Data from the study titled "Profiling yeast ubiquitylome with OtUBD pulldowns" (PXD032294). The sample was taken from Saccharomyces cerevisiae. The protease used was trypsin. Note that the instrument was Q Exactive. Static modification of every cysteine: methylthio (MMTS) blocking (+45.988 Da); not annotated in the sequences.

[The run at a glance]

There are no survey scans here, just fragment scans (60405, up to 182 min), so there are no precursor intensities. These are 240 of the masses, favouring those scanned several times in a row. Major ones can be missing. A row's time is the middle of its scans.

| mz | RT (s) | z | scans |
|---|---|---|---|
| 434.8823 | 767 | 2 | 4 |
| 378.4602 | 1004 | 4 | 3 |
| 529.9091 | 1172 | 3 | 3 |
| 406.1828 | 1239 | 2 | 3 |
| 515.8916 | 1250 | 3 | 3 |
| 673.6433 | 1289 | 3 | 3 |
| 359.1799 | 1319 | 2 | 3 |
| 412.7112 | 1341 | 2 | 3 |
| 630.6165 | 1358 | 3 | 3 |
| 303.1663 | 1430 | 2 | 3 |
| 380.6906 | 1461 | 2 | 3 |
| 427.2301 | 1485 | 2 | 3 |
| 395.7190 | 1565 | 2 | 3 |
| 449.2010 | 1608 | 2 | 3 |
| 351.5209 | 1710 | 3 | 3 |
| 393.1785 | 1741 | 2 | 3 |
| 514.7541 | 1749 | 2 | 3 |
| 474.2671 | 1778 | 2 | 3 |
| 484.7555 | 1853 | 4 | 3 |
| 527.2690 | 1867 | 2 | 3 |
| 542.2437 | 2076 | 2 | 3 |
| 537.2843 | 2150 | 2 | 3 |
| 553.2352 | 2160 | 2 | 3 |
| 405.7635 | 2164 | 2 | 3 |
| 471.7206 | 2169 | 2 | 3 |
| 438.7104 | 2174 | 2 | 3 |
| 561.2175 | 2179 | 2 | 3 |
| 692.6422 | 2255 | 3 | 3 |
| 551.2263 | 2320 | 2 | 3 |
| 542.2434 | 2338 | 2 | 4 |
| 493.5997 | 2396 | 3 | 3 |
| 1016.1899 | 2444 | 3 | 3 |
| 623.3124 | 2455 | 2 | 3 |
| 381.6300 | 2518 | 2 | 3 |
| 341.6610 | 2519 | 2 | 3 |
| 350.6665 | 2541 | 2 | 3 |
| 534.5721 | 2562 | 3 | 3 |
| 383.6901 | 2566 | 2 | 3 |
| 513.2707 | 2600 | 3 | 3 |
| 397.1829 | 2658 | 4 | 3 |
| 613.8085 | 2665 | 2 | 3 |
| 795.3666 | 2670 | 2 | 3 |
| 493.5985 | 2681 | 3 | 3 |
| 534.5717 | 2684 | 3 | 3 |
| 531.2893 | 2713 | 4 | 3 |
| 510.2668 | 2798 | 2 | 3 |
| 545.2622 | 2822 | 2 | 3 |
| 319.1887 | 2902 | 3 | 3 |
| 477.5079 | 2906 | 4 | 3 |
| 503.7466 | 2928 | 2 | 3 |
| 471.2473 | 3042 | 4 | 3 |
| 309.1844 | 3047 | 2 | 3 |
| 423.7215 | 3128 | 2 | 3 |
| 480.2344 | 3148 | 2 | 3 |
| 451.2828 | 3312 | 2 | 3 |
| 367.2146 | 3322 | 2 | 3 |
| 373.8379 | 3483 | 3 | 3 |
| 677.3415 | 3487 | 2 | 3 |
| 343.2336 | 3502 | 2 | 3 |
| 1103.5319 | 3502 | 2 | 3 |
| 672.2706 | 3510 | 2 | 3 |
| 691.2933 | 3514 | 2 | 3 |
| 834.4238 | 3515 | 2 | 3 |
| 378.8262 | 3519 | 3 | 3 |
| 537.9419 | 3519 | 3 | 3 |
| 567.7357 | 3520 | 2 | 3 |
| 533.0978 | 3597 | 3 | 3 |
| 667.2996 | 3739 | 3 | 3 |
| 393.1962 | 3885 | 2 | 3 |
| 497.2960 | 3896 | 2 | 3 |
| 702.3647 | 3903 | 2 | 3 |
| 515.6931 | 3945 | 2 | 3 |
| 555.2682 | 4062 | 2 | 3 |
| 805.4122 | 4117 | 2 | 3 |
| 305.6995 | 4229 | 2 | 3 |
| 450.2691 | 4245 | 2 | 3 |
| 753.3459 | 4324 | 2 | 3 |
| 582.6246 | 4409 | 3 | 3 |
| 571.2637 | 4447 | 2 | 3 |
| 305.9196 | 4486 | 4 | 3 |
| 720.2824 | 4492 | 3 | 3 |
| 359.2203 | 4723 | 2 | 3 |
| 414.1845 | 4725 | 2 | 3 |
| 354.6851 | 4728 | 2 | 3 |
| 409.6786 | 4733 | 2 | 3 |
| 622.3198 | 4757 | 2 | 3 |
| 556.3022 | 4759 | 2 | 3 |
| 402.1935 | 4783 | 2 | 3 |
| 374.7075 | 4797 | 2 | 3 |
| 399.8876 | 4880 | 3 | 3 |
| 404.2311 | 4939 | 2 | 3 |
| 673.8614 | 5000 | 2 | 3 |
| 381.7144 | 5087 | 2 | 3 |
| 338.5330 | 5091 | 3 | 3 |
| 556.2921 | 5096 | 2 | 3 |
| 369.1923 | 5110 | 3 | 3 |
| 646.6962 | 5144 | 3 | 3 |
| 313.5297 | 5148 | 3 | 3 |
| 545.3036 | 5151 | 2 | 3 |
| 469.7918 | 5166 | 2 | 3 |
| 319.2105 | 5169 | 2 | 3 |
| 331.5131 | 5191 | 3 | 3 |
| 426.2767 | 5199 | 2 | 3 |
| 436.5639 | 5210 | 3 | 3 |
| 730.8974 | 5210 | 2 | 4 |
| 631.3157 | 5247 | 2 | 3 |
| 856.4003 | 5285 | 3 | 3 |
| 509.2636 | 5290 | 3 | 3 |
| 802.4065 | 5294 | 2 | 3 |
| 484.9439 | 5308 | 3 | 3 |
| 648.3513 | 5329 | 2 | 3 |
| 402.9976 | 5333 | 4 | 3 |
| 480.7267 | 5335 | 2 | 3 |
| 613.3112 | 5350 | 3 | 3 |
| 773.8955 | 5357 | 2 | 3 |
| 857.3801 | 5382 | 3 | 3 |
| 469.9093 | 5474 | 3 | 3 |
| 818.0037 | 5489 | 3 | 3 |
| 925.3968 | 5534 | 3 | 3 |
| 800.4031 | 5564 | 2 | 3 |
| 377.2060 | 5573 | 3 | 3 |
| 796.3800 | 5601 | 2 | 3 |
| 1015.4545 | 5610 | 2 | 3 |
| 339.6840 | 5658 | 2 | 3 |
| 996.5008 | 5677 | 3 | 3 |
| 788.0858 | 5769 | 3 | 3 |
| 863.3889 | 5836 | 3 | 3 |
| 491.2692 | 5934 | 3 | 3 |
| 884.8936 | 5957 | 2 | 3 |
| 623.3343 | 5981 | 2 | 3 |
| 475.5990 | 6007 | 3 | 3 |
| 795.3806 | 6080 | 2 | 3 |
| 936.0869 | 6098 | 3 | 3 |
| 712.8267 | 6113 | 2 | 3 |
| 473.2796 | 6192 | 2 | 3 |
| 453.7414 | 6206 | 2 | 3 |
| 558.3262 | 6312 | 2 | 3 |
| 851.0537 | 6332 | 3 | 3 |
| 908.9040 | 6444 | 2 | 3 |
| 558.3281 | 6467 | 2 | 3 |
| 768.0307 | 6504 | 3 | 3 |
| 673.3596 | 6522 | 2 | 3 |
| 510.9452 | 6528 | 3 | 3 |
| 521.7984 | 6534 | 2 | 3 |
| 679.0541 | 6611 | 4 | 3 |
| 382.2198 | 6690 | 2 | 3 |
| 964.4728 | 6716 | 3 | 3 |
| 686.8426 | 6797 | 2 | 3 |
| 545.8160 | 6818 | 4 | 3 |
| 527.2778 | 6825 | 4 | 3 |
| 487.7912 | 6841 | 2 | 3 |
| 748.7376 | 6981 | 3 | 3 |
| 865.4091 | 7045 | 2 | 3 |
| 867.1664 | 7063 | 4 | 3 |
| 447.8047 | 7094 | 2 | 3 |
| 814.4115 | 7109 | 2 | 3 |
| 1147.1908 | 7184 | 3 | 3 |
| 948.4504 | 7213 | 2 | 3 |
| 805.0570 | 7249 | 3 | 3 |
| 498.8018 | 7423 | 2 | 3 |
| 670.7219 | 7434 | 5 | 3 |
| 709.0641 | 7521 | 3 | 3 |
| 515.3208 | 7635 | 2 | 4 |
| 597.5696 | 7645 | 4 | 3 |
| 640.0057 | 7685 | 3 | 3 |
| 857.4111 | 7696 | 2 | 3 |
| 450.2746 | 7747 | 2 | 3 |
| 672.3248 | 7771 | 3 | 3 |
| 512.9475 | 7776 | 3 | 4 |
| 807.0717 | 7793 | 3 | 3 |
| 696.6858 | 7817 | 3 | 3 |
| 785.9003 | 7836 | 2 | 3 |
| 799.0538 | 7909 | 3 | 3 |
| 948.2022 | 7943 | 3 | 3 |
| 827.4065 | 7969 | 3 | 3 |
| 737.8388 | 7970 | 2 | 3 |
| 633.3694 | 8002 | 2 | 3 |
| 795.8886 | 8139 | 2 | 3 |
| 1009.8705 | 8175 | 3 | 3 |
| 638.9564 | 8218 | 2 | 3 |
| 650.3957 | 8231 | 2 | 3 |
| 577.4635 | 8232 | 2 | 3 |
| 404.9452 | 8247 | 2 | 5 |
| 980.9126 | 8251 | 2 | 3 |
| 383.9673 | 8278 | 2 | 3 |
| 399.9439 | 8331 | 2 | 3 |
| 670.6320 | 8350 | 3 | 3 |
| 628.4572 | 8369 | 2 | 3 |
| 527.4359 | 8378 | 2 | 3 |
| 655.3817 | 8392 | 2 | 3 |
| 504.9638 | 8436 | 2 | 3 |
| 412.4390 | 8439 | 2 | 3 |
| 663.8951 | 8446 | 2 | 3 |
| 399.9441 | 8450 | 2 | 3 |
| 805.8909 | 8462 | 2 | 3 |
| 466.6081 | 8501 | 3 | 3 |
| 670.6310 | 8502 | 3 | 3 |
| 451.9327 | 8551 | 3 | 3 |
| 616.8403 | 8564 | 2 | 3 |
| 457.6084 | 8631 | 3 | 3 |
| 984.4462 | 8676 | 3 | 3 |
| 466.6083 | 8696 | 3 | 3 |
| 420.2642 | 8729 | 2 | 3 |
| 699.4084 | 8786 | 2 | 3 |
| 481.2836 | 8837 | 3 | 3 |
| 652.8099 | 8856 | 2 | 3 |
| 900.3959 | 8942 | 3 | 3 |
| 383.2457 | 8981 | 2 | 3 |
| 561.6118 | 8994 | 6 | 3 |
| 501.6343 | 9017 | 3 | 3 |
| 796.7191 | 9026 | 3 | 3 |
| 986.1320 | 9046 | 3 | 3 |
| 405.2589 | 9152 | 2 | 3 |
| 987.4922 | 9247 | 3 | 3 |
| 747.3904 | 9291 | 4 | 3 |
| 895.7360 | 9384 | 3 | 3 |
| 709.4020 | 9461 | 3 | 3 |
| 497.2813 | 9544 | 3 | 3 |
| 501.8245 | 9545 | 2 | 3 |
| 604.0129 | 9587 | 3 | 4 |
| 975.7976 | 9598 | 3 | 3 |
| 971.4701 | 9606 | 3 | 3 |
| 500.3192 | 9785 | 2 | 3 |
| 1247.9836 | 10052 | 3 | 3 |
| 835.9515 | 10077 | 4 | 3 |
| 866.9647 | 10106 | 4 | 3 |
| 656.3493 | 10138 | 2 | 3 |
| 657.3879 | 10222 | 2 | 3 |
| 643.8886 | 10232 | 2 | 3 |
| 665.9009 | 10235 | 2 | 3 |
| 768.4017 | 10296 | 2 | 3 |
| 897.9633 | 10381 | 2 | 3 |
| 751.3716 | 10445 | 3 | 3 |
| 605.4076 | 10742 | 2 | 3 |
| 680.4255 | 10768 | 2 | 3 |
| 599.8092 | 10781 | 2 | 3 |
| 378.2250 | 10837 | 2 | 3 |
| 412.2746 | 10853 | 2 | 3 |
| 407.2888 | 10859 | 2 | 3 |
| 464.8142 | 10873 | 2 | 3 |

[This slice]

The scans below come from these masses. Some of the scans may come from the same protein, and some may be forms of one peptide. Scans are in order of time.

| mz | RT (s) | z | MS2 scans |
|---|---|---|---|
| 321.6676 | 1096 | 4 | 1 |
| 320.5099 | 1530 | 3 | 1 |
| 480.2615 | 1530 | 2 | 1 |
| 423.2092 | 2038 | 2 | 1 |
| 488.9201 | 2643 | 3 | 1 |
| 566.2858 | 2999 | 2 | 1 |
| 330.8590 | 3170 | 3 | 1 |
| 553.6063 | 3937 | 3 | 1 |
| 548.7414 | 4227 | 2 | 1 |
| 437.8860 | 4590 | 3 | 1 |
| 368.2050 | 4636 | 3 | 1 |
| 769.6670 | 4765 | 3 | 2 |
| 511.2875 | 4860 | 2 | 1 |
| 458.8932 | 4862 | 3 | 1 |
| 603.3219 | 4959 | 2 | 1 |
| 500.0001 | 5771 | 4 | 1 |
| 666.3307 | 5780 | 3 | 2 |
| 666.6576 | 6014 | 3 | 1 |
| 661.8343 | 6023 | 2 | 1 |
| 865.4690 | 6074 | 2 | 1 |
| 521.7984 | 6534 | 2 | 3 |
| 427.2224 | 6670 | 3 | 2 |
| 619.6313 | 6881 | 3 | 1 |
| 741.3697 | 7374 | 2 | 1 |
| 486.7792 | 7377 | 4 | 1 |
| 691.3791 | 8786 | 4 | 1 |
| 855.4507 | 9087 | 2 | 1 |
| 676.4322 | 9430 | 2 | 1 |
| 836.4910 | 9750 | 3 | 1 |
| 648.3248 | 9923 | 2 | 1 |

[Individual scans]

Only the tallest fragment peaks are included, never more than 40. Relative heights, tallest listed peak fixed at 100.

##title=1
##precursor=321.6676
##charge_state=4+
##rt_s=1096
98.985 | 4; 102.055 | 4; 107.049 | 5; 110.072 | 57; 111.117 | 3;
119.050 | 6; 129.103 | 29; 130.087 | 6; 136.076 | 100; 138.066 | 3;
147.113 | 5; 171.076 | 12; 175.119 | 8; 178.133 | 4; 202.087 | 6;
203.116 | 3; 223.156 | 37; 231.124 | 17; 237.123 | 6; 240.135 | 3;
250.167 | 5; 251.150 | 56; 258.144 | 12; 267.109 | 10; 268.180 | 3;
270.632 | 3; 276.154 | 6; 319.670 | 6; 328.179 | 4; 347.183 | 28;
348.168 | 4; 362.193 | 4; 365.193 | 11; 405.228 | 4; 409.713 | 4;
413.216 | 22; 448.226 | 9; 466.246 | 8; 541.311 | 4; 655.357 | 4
Potential peptides:
* HLNTYNKHEK - 99%
Annotated peaks:
- 136.076: Imm-Y
- 110.072: Imm-H
- 251.150: b2
- 223.156: a2
- 129.103: y1-H2O
- 347.183: b3-H2O
- 413.216: y3
- 258.144: y2-H2O
- 365.193: b3
- 267.109: int. HE
- 448.226: b4-H2O
- 466.246: b4
- 319.670: y5-NH3(2+)
- 130.087: y1-NH3
- 276.154: y2
- 147.113: y1
- 409.713: y6(2+)
- 655.357: y5
- 328.179: y5(2+)
- 541.311: y4
- 348.168: b3-NH3
- 102.055: Imm-E

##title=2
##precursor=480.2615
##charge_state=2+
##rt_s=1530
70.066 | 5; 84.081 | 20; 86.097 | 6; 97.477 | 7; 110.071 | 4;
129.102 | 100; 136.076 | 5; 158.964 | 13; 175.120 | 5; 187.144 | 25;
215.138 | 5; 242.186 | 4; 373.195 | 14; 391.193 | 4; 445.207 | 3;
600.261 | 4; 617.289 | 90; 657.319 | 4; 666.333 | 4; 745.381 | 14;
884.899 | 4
Potential peptides:
* TLKPESER - 99%
Annotated peaks:
- 617.289: y5
- 187.144: a2
- 84.081: Imm-K-NH3
- 745.381: y6
- 373.195: y6(2+)
- 86.097: Imm-L/I
- 175.120: y1
- 215.138: b2
- 70.066: Imm-P
- 242.186: int. LK
- 600.261: y5-NH3
- 391.193: y3

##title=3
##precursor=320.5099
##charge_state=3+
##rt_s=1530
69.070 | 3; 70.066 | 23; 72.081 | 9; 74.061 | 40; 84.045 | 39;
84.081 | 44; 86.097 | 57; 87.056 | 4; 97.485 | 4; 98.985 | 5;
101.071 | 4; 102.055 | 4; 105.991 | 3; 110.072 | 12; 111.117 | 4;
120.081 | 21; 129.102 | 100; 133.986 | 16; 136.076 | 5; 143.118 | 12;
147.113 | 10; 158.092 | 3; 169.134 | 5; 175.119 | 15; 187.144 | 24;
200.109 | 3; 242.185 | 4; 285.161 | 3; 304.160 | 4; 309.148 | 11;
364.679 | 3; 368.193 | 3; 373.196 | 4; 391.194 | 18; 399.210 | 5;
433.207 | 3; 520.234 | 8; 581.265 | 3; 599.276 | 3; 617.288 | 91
Same neutral mass as scan 2, at another charge and at about the same time. Shared peaks include that scan's y1, y3, y5 and y6(2+).
Potential peptides:
* TLKPESER - 99%
Annotated peaks:
- 617.288: y5
- 86.097: Imm-L/I
- 84.081: Imm-K-NH3
- 74.061: a1
- 84.045: Imm-E-H2O
- 187.144: a2
- 70.066: Imm-P
- 391.194: y3
- 175.119: y1
- 309.148: y5(2+)
- 520.234: y4
- 373.196: y6(2+)
- 304.160: y2
- 102.055: Imm-E
- 242.185: int. LK
- 599.276: y5-H2O
- 364.679: y6-NH3(2+)
- 158.092: y1-NH3

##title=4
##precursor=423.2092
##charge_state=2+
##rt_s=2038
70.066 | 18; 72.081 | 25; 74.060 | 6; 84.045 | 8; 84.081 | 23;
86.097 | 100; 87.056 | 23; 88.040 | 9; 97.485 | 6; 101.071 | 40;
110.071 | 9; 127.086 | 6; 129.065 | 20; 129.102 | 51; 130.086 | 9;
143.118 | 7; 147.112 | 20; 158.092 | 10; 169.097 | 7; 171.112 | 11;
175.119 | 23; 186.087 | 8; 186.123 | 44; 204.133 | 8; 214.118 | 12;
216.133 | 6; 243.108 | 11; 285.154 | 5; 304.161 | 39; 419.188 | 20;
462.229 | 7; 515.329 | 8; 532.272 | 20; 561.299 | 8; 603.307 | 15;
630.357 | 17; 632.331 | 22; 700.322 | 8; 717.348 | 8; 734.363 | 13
Potential peptides:
* GANALDER - 99%
Annotated peaks:
- 86.097: Imm-L/I
- 101.071: a2
- 304.161: y2
- 87.056: Imm-N
- 175.119: y1
- 532.272: y4
- 129.065: b2
- 419.188: y3
- 603.307: y5
- 243.108: b3
- 158.092: y1-NH3
- 88.040: Imm-D
- 186.087: int. AN
- 84.045: Imm-E-H2O
- 717.348: y6
- 700.322: y6-NH3

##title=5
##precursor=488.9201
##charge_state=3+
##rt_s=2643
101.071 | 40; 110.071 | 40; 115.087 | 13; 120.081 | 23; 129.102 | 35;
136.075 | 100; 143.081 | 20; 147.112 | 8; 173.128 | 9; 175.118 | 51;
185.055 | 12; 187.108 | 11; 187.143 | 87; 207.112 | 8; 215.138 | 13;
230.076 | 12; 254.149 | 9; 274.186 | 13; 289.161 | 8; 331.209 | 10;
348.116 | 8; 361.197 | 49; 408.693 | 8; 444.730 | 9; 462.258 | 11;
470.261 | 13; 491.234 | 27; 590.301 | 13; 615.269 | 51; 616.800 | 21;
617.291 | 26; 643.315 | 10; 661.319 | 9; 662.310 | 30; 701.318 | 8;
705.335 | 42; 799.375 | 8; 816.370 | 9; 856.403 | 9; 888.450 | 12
Potential peptides:
* TIQAYGGEKNEVR - 90%
Annotated peaks:
- 136.075: Imm-Y
- 187.143: a2
- 175.118: y1
- 101.071: Imm-Q
- 617.291: b6-NH3
- 616.800: y11-H2O(2+)
- 274.186: y2
- 215.138: b2
- 888.450: y8
- 444.730: y8(2+)

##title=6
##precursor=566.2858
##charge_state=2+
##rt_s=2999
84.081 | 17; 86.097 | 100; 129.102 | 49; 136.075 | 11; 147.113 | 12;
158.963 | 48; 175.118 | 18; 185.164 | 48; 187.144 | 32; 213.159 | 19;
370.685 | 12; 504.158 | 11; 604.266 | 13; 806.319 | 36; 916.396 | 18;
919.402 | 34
Potential peptides:
* VILSDNDEAR - 90%
Annotated peaks:
- 86.097: Imm-L/I
- 185.164: a2
- 806.319: y7
- 919.402: y8
- 213.159: b2
- 175.118: y1
- 604.266: y5

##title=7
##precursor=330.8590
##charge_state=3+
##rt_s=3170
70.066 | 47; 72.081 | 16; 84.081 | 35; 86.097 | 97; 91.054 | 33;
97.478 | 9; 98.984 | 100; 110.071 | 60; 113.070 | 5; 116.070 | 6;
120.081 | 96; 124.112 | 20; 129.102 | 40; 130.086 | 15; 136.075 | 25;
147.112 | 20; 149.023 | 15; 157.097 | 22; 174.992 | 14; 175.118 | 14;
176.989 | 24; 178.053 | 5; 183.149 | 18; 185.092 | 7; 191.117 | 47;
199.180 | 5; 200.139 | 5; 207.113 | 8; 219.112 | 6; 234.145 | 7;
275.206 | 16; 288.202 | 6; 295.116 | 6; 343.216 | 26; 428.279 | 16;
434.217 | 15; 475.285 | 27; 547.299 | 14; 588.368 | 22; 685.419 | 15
Potential peptides:
* AFSPLAEKK - 99%
Annotated peaks:
- 86.097: Imm-L/I
- 120.081: Imm-F
- 191.117: a2
- 70.066: Imm-P
- 129.102: y1-H2O
- 84.081: Imm-K-NH3
- 475.285: y4
- 343.216: y6(2+)
- 588.368: y5
- 157.097: int. SP-CO
- 147.112: y1
- 275.206: y2
- 685.419: y6
- 130.086: y1-NH3
- 185.092: int. SP
- 219.112: b2

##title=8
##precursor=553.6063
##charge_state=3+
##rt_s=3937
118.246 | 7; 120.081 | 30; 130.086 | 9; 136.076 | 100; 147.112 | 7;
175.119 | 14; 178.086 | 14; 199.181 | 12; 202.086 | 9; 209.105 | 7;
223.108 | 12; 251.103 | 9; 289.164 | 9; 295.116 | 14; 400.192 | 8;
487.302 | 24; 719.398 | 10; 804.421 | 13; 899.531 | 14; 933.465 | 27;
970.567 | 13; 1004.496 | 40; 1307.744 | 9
Potential peptides:
* YSSGFIAEDTTPSKR - 90%
Annotated peaks:
- 136.076: Imm-Y
- 1004.496: y9
- 120.081: Imm-F
- 933.465: y8
- 487.302: y4
- 175.119: y1
- 804.421: y7
- 223.108: a2
- 251.103: b2

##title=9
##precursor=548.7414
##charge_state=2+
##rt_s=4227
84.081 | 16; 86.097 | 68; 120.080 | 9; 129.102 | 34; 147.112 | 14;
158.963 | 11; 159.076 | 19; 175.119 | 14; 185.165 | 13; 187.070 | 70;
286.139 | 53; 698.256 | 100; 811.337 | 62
Potential peptides:
* GEVLGCTSER - 90%
Annotated peaks:
- 698.256: y6
- 187.070: b2
- 86.097: Imm-L/I
- 811.337: y7
- 286.139: b3
- 159.076: a2
- 175.119: y1

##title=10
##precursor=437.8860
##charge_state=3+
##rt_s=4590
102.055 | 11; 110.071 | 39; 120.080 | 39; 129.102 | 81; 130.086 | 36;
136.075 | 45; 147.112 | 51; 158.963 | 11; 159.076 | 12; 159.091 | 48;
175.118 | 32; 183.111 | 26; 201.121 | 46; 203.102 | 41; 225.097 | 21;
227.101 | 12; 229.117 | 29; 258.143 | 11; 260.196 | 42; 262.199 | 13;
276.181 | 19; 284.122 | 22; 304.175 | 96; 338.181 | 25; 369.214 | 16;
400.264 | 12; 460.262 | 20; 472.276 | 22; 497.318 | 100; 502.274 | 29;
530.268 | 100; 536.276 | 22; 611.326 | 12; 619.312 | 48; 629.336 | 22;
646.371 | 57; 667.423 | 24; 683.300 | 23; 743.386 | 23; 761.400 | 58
Potential peptides:
* RFPEVM(+15.99)M(+15.99)LEK - 99%
Annotated peaks:
- 530.268: b4
- 304.175: b2
- 129.102: y1-H2O
- 147.112: y1
- 619.312: y5-CH4SO
- 201.121: b3(2+)
- 120.080: Imm-F
- 130.086: y1-NH3
- 502.274: a4
- 683.300: y5
- 629.336: b5
- 536.276: y4
- 472.276: y4-CH4SO
- 276.181: a2
- 611.326: b5-H2O
- 102.055: Imm-E
- 258.143: y2-H2O

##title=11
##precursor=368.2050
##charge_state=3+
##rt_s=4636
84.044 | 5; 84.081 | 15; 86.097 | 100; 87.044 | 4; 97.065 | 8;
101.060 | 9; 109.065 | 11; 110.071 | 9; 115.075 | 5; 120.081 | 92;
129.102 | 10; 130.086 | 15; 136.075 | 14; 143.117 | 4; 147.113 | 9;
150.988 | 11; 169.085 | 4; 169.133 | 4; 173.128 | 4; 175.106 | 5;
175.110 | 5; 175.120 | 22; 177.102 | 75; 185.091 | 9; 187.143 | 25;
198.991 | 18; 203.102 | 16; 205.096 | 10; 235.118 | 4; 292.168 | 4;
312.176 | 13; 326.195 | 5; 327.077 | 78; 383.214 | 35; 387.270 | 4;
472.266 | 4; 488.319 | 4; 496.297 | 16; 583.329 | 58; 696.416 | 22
Potential peptides:
* GFTTISIAHR - 99%
Annotated peaks:
- 86.097: Imm-L/I
- 120.081: Imm-F
- 177.102: a2
- 583.329: y5
- 383.214: y3
- 175.120: y1
- 696.416: y6
- 496.297: y4
- 203.102: int. TT
- 312.176: y2
- 205.096: b2
- 185.091: int. TT-H2O
- 110.071: Imm-H
- 175.106: int. TT-CO
- 292.168: y5(2+)

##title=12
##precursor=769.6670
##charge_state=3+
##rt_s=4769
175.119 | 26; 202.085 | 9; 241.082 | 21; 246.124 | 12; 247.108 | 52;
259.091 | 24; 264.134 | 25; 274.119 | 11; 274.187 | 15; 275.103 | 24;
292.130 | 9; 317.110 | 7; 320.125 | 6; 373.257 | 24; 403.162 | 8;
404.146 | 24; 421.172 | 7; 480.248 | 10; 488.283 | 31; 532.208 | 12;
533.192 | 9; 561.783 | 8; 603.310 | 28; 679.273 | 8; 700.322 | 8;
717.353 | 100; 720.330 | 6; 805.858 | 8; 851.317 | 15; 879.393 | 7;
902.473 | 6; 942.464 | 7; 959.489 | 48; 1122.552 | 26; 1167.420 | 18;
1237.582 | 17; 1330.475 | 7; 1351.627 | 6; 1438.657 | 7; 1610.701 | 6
Potential peptides:
* QYEEFGDSNDYK(+114.04)NDDVVR - 90%
Annotated peaks:
- 717.353: y6
- 959.489: y7
- 488.283: y4
- 603.310: y5
- 175.119: y1
- 1122.552: y8
- 264.134: a2
- 373.257: y3
- 404.146: b3-NH3
- 275.103: b2-NH3
- 259.091: int. EE
- 241.082: int. EE-H2O
- 1167.420: b10-H2O
- 1237.582: y9
- 274.187: y2
- 851.317: b7-H2O
- 532.208: b4-H2O
- 274.119: b2-H2O
- 480.248: y7(2+)
- 533.192: b4-NH3
- 292.130: b2
- 700.322: y6-NH3
- 805.858: y13(2+)
- 561.783: y8(2+)
- 403.162: b3-H2O
- 679.273: b5-H2O
- 879.393: y14(2+)
- 421.172: b3
- 1438.657: y11
- 317.110: int. DSN
- 942.464: y7-NH3
- 1610.701: y13
- 1351.627: y10
- 320.125: int. FGD

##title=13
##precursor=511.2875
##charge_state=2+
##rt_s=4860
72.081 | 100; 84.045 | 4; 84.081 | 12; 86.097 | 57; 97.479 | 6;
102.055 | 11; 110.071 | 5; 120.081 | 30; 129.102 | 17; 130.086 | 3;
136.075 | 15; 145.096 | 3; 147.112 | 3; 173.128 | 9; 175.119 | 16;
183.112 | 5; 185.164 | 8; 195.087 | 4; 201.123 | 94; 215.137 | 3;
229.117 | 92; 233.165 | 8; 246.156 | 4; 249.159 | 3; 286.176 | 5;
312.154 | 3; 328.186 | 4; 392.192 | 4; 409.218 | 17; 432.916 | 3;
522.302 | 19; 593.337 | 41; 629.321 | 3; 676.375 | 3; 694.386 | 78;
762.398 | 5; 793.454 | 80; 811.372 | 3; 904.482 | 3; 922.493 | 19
Potential peptides:
* VEVTALYAR - 99%
Annotated peaks:
- 72.081: Imm-V
- 201.123: a2
- 229.117: b2
- 793.454: y7
- 694.386: y6
- 86.097: Imm-L/I
- 593.337: y5
- 522.302: y4
- 922.493: y8
- 409.218: y3
- 175.119: y1
- 136.075: Imm-Y
- 102.055: Imm-E
- 286.176: int. TAL
- 246.156: y2
- 328.186: b3
- 84.045: Imm-E-H2O
- 392.192: y3-NH3
- 904.482: y8-H2O
- 676.375: y6-H2O

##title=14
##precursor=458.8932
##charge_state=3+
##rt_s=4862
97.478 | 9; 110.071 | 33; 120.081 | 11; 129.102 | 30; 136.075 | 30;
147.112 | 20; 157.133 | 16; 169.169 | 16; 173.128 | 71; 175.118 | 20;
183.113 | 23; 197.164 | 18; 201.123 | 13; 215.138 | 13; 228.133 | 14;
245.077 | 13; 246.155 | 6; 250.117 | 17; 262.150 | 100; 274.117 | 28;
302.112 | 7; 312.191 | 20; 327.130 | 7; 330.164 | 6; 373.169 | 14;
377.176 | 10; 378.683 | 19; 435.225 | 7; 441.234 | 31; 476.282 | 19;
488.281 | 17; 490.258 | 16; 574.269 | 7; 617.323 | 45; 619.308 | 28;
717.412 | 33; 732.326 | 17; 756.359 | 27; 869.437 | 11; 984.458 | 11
Potential peptides:
* LNYDLHEIDSR - 99%
Annotated peaks:
- 262.150: y2
- 110.071: Imm-H
- 136.075: Imm-Y
- 619.308: b5
- 756.359: b6
- 175.118: y1
- 378.683: b6(2+)
- 490.258: y4
- 228.133: b2
- 984.458: y8
- 869.437: y7
- 377.176: y3
- 435.225: y7(2+)
- 574.269: y9(2+)

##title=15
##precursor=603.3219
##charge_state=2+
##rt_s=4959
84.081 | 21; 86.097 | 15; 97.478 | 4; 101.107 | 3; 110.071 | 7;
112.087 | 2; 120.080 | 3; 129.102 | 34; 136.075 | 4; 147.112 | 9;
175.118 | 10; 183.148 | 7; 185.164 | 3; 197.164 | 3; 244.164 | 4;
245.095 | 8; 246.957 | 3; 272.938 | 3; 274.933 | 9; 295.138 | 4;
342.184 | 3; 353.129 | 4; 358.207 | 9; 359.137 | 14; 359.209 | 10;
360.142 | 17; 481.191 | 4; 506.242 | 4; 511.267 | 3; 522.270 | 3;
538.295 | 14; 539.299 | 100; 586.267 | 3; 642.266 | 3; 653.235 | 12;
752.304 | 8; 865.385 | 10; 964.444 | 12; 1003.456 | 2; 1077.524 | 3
Potential peptides:
* KLVIVGDGACGK - 99%
Annotated peaks:
- 129.102: y1-H2O
- 84.081: Imm-K-NH3
- 86.097: Imm-L/I
- 964.444: y10
- 653.235: y7
- 865.385: y9
- 147.112: y1
- 752.304: y8
- 481.191: y5
- 353.129: y3
- 101.107: a1
- 1077.524: y11

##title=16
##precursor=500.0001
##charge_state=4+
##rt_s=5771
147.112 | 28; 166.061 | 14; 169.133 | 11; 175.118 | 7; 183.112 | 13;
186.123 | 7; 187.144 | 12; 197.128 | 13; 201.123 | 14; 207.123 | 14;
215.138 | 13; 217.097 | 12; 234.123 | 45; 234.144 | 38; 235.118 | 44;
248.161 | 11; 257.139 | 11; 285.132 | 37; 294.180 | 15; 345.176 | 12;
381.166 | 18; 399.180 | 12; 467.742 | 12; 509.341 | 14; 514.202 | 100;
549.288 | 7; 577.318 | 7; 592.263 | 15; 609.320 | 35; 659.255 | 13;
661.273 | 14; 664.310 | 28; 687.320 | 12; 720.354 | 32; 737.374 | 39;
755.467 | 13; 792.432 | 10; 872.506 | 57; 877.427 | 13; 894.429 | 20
Potential peptides:
* HFNDFETPHPVVTIESK - 99%
Annotated peaks:
- 514.202: b4
- 872.506: y8
- 234.144: y2
- 285.132: b2
- 147.112: y1
- 381.166: b3-H2O
- 661.273: b5
- 345.176: y3-H2O
- 399.180: b3
- 257.139: a2
- 577.318: y5

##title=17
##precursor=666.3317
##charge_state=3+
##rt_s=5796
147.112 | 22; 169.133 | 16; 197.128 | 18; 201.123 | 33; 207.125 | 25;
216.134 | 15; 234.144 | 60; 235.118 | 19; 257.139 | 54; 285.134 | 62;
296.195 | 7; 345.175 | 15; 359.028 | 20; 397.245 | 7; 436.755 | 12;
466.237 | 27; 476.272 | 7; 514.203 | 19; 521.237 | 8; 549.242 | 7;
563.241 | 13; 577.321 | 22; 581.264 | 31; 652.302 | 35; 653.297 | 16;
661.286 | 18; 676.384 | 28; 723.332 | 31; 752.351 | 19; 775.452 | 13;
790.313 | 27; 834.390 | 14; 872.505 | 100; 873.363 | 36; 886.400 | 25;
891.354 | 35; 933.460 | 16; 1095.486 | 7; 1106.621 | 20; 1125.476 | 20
Same neutral mass as scan 16, in a different charge state and at about the same time. Shared peaks include that scan's b2, b4, y1, y2, y5 and y8.
Potential peptides:
* HFNDFETPHPVVTIESK - 99%
Annotated peaks:
- 872.505: y8
- 285.134: b2
- 234.144: y2
- 257.139: a2
- 873.363: b7-H2O
- 891.354: b7
- 652.302: b11-H2O(2+)
- 201.123: int. VT
- 676.384: y6
- 790.313: b6
- 207.125: int. PH-CO
- 147.112: y1
- 577.321: y5
- 1125.476: b9
- 1106.621: y10
- 752.351: b13-H2O(2+)
- 235.118: int. PH
- 514.203: b4
- 197.128: int. PV
- 169.133: int. PV-CO
- 216.134: y2-H2O
- 345.175: y3-H2O
- 563.241: b9(2+)
- 775.452: y7
- 436.755: y8(2+)
- 296.195: int. PVV
- 397.245: int. PVVT
- 476.272: y4

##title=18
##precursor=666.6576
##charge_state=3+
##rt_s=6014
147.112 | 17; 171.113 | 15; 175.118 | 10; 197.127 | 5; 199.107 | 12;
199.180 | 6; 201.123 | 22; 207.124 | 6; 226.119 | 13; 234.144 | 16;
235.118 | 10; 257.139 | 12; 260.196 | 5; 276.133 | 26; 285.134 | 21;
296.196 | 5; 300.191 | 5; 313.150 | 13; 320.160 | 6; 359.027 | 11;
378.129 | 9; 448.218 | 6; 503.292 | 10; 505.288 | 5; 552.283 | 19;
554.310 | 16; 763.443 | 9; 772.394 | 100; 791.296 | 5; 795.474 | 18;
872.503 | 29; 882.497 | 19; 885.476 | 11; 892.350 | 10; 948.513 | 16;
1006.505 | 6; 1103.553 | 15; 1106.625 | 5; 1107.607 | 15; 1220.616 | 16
Relative to scan 17, this peptide measures about 0.98 Da heavier. The peaks in common include scan 17's b2, y1, y2, y8 and y10. Moved by the same mass: that scan's b6 to 791.296, b7 to 892.350.
Potential peptides:
* HFN(+0.98)DFETPHPVVTIESK - 85%
Annotated peaks:
- 872.503: y8
- 285.134: b2
- 147.112: y1
- 234.144: y2
- 257.139: a2
- 892.350: b7
- 378.129: int. FN(+0.98)D
- 300.191: int. VVT
- 1106.625: y10
- 296.196: int. PVV
- 791.296: b6
- 505.288: y9(2+)

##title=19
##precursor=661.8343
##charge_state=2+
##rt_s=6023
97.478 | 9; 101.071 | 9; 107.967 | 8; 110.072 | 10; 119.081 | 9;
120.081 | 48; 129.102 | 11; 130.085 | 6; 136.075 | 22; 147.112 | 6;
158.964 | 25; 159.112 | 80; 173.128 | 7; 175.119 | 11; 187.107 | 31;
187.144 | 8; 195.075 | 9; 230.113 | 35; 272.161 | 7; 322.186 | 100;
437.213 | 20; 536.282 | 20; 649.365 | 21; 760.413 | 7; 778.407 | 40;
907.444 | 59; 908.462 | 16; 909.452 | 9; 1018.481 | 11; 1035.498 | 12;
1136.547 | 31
Potential peptides:
* SVTQEELVDFR - 99%
Annotated peaks:
- 322.186: y2
- 159.112: a2
- 907.444: y7
- 120.081: Imm-F
- 778.407: y6
- 230.113: int. TQ
- 1136.547: y9
- 187.107: b2
- 649.365: y5
- 536.282: y4
- 437.213: y3
- 1035.498: y8
- 1018.481: y8-NH3
- 175.119: y1
- 101.071: Imm-Q

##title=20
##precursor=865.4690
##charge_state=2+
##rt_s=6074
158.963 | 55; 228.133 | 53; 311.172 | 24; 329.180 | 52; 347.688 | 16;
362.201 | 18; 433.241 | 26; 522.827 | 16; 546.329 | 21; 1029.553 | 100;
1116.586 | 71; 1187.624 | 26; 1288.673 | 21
Potential peptides:
* INTLTASPDGTLIASAGK - 99%
Annotated peaks:
- 1029.553: y11
- 1116.586: y12
- 228.133: b2
- 329.180: b3
- 1187.624: y13
- 433.241: y5
- 311.172: b3-H2O
- 1288.673: y14
- 546.329: y6
- 362.201: y4

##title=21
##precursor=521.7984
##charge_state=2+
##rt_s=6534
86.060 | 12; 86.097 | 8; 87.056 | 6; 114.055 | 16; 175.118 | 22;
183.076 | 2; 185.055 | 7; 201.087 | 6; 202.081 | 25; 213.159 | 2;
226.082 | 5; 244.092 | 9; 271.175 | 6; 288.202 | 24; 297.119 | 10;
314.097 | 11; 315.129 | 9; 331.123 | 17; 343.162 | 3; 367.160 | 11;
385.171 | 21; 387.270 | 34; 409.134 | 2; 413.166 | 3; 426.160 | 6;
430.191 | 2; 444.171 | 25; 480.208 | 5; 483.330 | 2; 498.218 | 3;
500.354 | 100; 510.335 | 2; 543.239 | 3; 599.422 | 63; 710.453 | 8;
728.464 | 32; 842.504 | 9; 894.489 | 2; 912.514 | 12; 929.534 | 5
Potential peptides:
* (+42.01)-ASNEVLVLR - 99%
Annotated peaks:
- 500.354: y4
- 599.422: y5
- 387.270: y3
- 728.464: y6
- 202.081: int. SN
- 444.171: b4
- 288.202: y2
- 175.118: y1
- 331.123: int. SNE
- 114.055: b1
- 86.060: a1
- 912.514: y8-NH3
- 297.119: b3-H2O
- 315.129: b3
- 842.504: y7
- 244.092: int. NE
- 710.453: y6-H2O
- 86.097: Imm-L/I
- 271.175: y2-NH3
- 426.160: b4-H2O
- 201.087: b2
- 87.056: Imm-N
- 226.082: int. NE-H2O
- 929.534: y8
- 543.239: b5
- 343.162: int. NEV
- 213.159: int. VL
- 183.076: b2-H2O
- 430.191: int. SNEV
- 483.330: y4-NH3

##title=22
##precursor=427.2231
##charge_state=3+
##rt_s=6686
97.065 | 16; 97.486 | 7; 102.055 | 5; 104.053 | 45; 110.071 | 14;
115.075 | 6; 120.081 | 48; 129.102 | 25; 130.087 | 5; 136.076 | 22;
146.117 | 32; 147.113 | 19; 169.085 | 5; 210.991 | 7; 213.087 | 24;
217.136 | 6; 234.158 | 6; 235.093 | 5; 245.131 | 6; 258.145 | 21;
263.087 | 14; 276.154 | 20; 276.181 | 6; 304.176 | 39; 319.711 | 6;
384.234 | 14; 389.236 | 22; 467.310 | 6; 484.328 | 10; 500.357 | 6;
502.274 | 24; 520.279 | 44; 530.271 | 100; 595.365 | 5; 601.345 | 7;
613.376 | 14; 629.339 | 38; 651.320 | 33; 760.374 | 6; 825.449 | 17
Relative to scan 10, the neutral mass is about 31.99 Da lighter. The peaks in common include that scan's b2, b4, b5 and y1. Shifted by that mass: scan 10's y5 to 651.320.
Potential peptides:
* RFPEVMMLEK - 99%
Annotated peaks:
- 530.271: b4
- 120.081: Imm-F
- 104.053: Imm-M
- 520.279: y4
- 304.176: b2
- 629.339: b5
- 651.320: y5
- 129.102: y1-H2O
- 502.274: a4
- 389.236: y3
- 258.145: y2-H2O
- 276.154: y2
- 147.113: y1
- 263.087: int. MM
- 601.345: a5
- 760.374: b6
- 245.131: int. ML
- 217.136: int. ML-CO
- 276.181: a2
- 130.087: y1-NH3
- 102.055: Imm-E
- 235.093: int. MM-CO

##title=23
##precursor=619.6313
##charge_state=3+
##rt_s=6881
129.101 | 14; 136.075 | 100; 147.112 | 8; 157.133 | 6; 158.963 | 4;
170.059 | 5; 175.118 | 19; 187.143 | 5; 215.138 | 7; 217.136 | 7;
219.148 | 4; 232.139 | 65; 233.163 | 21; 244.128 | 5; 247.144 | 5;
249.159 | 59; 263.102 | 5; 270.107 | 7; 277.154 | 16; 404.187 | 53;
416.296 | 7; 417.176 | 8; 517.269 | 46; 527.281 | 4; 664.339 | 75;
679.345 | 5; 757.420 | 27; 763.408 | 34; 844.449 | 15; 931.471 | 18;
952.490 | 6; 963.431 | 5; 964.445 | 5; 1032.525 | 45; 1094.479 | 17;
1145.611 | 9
Potential peptides:
* LDKEQYDAMVFIGDGR - 90%
Annotated peaks:
- 136.075: Imm-Y
- 664.339: y6
- 232.139: y2
- 404.187: y4
- 517.269: y5
- 763.408: y7
- 175.118: y1
- 1094.479: b9
- 417.176: int. DAMV
- 247.144: int. VF
- 963.431: b8
- 244.128: int. DK
- 219.148: int. VF-CO
Apparently also in the isolation window: YLFDTAITSSPEDIKR (3+, m/z 619.32): b2 277.154, y3 416.296, y6 757.420, y7 844.449, y9 1032.525, y10 1145.611

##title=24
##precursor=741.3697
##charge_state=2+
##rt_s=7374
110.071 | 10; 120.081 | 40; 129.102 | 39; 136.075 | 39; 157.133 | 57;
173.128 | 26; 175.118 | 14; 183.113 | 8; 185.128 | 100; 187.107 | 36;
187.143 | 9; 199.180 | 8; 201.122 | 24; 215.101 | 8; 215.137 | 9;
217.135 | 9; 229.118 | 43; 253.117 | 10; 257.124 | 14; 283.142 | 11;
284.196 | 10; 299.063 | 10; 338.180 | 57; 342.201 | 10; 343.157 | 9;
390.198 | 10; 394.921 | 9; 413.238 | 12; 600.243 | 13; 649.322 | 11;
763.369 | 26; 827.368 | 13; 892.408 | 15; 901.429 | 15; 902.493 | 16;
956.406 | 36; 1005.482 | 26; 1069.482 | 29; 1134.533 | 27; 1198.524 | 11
Potential peptides:
* ALVELENLM(+15.99)DYR - 99%
Annotated peaks:
- 185.128: b2
- 157.133: a2
- 338.180: y2
- 229.118: int. VE
- 136.075: Imm-Y
- 956.406: y7
- 1069.482: y8
- 1134.533: y9-CH4SO
- 763.369: y6-CH4SO
- 201.122: int. VE-CO
- 892.408: y7-CH4SO
- 175.118: y1
- 600.243: y4
- 827.368: y6
- 413.238: b4
- 1198.524: y9
- 284.196: b3
- 342.201: int. LVE

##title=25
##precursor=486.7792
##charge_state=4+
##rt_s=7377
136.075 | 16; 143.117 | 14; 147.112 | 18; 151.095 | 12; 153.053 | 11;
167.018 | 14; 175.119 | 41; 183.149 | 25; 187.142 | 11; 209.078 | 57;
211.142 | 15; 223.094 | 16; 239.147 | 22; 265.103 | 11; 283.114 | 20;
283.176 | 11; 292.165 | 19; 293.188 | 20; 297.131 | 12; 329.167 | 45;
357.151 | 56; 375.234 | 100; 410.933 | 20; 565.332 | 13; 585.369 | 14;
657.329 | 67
Potential peptides:
* YKDIKPEPLAFGPILSR - 75%
Annotated peaks:
- 375.234: y3
- 175.119: y1
- 293.188: y5(2+)
- 292.165: b2
- 136.075: Imm-Y
- 585.369: y5

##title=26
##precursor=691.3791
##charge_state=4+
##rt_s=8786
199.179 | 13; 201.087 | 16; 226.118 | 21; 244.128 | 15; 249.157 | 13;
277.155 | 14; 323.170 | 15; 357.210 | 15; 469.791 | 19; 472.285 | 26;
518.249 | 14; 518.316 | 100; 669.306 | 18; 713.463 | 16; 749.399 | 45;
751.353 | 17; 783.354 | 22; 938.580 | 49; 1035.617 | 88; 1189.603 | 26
Potential peptides:
* DKLLNDEEHMLYIIPPQIKPLSR - 90%
Annotated peaks:
- 518.316: y9(2+)
- 1035.617: y9
- 938.580: y8
- 472.285: y4
- 226.118: b2-H2O
- 469.791: y8(2+)
- 751.353: b12(2+)
- 713.463: y6
- 357.210: b3
- 323.170: int. PPQ
- 244.128: b2
- 277.155: int. LY
- 249.157: int. LY-CO

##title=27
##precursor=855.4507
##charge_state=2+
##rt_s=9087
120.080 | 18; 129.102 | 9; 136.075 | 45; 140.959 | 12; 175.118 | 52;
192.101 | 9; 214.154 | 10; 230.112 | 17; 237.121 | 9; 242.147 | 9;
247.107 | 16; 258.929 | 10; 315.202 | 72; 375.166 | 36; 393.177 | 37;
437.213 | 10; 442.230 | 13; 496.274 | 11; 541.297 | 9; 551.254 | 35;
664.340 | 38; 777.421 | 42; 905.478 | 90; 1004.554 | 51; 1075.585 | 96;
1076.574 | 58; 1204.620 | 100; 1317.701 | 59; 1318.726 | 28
Potential peptides:
* YTQLEAVQLLNFDR - 99%
Annotated peaks:
- 1204.620: y10
- 1075.585: y9
- 905.478: y7
- 1317.701: y11
- 175.118: y1
- 1004.554: y8
- 136.075: Imm-Y
- 777.421: y6
- 664.340: y5
- 393.177: b3
- 375.166: b3-H2O
- 551.254: y4
- 120.080: Imm-F
- 230.112: int. TQ
- 247.107: b2-H2O
- 442.230: int. QLEA
- 437.213: y3
- 214.154: int. QL-CO
- 242.147: int. QL
- 237.121: a2

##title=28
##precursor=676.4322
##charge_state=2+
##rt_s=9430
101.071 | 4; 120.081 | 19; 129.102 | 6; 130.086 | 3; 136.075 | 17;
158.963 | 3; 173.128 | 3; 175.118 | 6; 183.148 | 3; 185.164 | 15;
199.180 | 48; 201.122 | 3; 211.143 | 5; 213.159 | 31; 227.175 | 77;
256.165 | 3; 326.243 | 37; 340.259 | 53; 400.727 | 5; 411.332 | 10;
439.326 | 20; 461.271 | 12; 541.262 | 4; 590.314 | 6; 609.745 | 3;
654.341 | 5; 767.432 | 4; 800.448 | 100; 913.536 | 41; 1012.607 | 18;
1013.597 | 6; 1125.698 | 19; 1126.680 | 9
Potential peptides:
* LLLVLPIESNLK - 99%
Annotated peaks:
- 800.448: y7
- 227.175: b2
- 340.259: b3
- 199.180: a2
- 913.536: y8
- 326.243: int. LLV
- 213.159: int. LV
- 439.326: b4
- 1125.698: y10
- 1012.607: y9
- 185.164: int. LV-CO
- 461.271: y4
- 411.332: a4
- 129.102: y1-H2O
- 590.314: y5
- 400.727: y7(2+)
- 211.143: int. LP
- 654.341: int. PIESNL
- 541.262: int. PIESN
- 130.086: y1-NH3
- 183.148: int. LP-CO

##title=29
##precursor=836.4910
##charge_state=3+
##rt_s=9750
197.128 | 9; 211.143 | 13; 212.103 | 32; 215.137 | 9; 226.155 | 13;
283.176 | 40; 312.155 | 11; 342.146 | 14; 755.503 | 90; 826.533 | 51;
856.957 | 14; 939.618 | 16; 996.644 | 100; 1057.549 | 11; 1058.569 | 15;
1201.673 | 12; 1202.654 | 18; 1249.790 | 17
Potential peptides:
* EFLNKPM(+15.99)ILVGPGVGLAPLLSVVK - 90%
Annotated peaks:
- 996.644: y10
- 755.503: y7
- 826.533: y8
- 212.103: int. GPG
- 1249.790: y13
- 939.618: y9
- 226.155: int. KP
- 211.143: int. PL
- 1201.673: b10

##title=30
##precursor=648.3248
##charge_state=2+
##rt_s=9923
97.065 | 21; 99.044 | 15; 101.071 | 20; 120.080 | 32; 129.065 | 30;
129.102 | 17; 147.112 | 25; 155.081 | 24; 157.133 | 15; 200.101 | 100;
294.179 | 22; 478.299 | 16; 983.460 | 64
Potential peptides:
* GAALDCLQALFK - 99%
Annotated peaks:
- 200.101: b3
- 983.460: y8
- 120.080: Imm-F
- 129.065: b2
- 147.112: y1
- 294.179: y2
- 101.071: a2
- 129.102: y1-H2O
- 478.299: y4

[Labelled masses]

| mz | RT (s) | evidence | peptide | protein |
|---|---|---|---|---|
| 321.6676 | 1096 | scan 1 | HLNTYNKHEK | RVS167 |
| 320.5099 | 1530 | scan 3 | TLKPESER | SCM4 |
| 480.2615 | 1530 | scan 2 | TLKPESER | SCM4 |
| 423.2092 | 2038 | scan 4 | GANALDER | RAD3 |
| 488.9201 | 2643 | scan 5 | TIQAYGGEKNEVR | MDL1 |
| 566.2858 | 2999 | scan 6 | VILSDNDEAR | IRA1 |
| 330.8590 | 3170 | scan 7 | AFSPLAEKK | MDM38 |
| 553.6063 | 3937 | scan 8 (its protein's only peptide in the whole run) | YSSGFIAEDTTPSKR | SFG1 (rests on one peptide) |
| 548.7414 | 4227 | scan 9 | GEVLGCTSER | DPH1 |
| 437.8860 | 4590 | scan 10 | RFPEVM(+15.99)M(+15.99)LEK | FET4 |
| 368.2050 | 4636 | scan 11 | GFTTISIAHR | MDL1 |
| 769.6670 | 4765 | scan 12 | QYEEFGDSNDYK(+114.04)NDDVVR | FET4 |
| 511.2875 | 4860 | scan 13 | VEVTALYAR | FET4 |
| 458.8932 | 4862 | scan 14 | LNYDLHEIDSR | COG5 |
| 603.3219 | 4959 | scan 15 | KLVIVGDGACGK | RHO1 |
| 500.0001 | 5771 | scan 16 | HFNDFETPHPVVTIESK | FET4 |
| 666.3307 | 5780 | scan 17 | HFNDFETPHPVVTIESK | FET4 |
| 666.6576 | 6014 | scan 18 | HFN(+0.98)DFETPHPVVTIESK | FET4 |
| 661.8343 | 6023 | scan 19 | SVTQEELVDFR | IRA1 |
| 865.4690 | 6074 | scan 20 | INTLTASPDGTLIASAGK | ASC1 |
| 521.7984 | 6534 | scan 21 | (+42.01)-ASNEVLVLR | ASC1 |
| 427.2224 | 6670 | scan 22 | RFPEVMMLEK | FET4 |
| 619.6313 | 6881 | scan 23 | LDKEQYDAMVFIGDGR | DPH1 |
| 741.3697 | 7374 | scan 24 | ALVELENLM(+15.99)DYR | RAD3 |
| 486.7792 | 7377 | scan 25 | YKDIKPEPLAFGPILSR (uncertain) | HIR3, if the peptide is right |
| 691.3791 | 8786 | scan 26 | DKLLNDEEHMLYIIPPQIKPLSR | DPH1 |
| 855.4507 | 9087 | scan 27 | YTQLEAVQLLNFDR | TFA1 |
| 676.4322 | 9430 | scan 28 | LLLVLPIESNLK | IRA1 |
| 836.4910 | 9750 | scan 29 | EFLNKPM(+15.99)ILVGPGVGLAPLLSVVK | TAH18 |
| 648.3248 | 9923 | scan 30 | GAALDCLQALFK | IRA1 |

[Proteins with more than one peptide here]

- Scans 4 and 24: 2 peptides of General transcription and DNA repair factor IIH helicase subunit XPD/RAD3 (RAD3, P06839). These scans cover residues 82-93 and 263-270 of its 778 residues.
- Scans 5 and 11: 2 peptides of ATP-dependent permease MDL1, mitochondrial (MDL1, P33310). These scans cover residues 304-316 and 623-632 of its 695 residues.
- Scans 6, 19, 28 and 30: 4 peptides of Inhibitory regulator protein IRA1 (IRA1, P18963). These scans cover residues 27-38, 1033-1042, 1298-1308 and 2871-2882 of its 3092 residues.
- Scans 9, 23 and 26: 3 peptides of 2-(3-amino-3-carboxypropyl)histidine synthase subunit 1 (DPH1, P40487). These scans cover residues 211-259 of its 425 residues.
- Scans 10, 12, 13, 16, 17, 18 and 22: 4 peptides of Low-affinity Fe(2+) transport protein (FET4, P40988). These scans cover residues 28-45, 324-340, 524-532 and 543-552 of its 552 residues.
- Scans 20 and 21: 2 peptides of Small ribosomal subunit protein RACK1 (ASC1, P38011). These scans cover residues 2-10 and 199-216 of its 319 residues.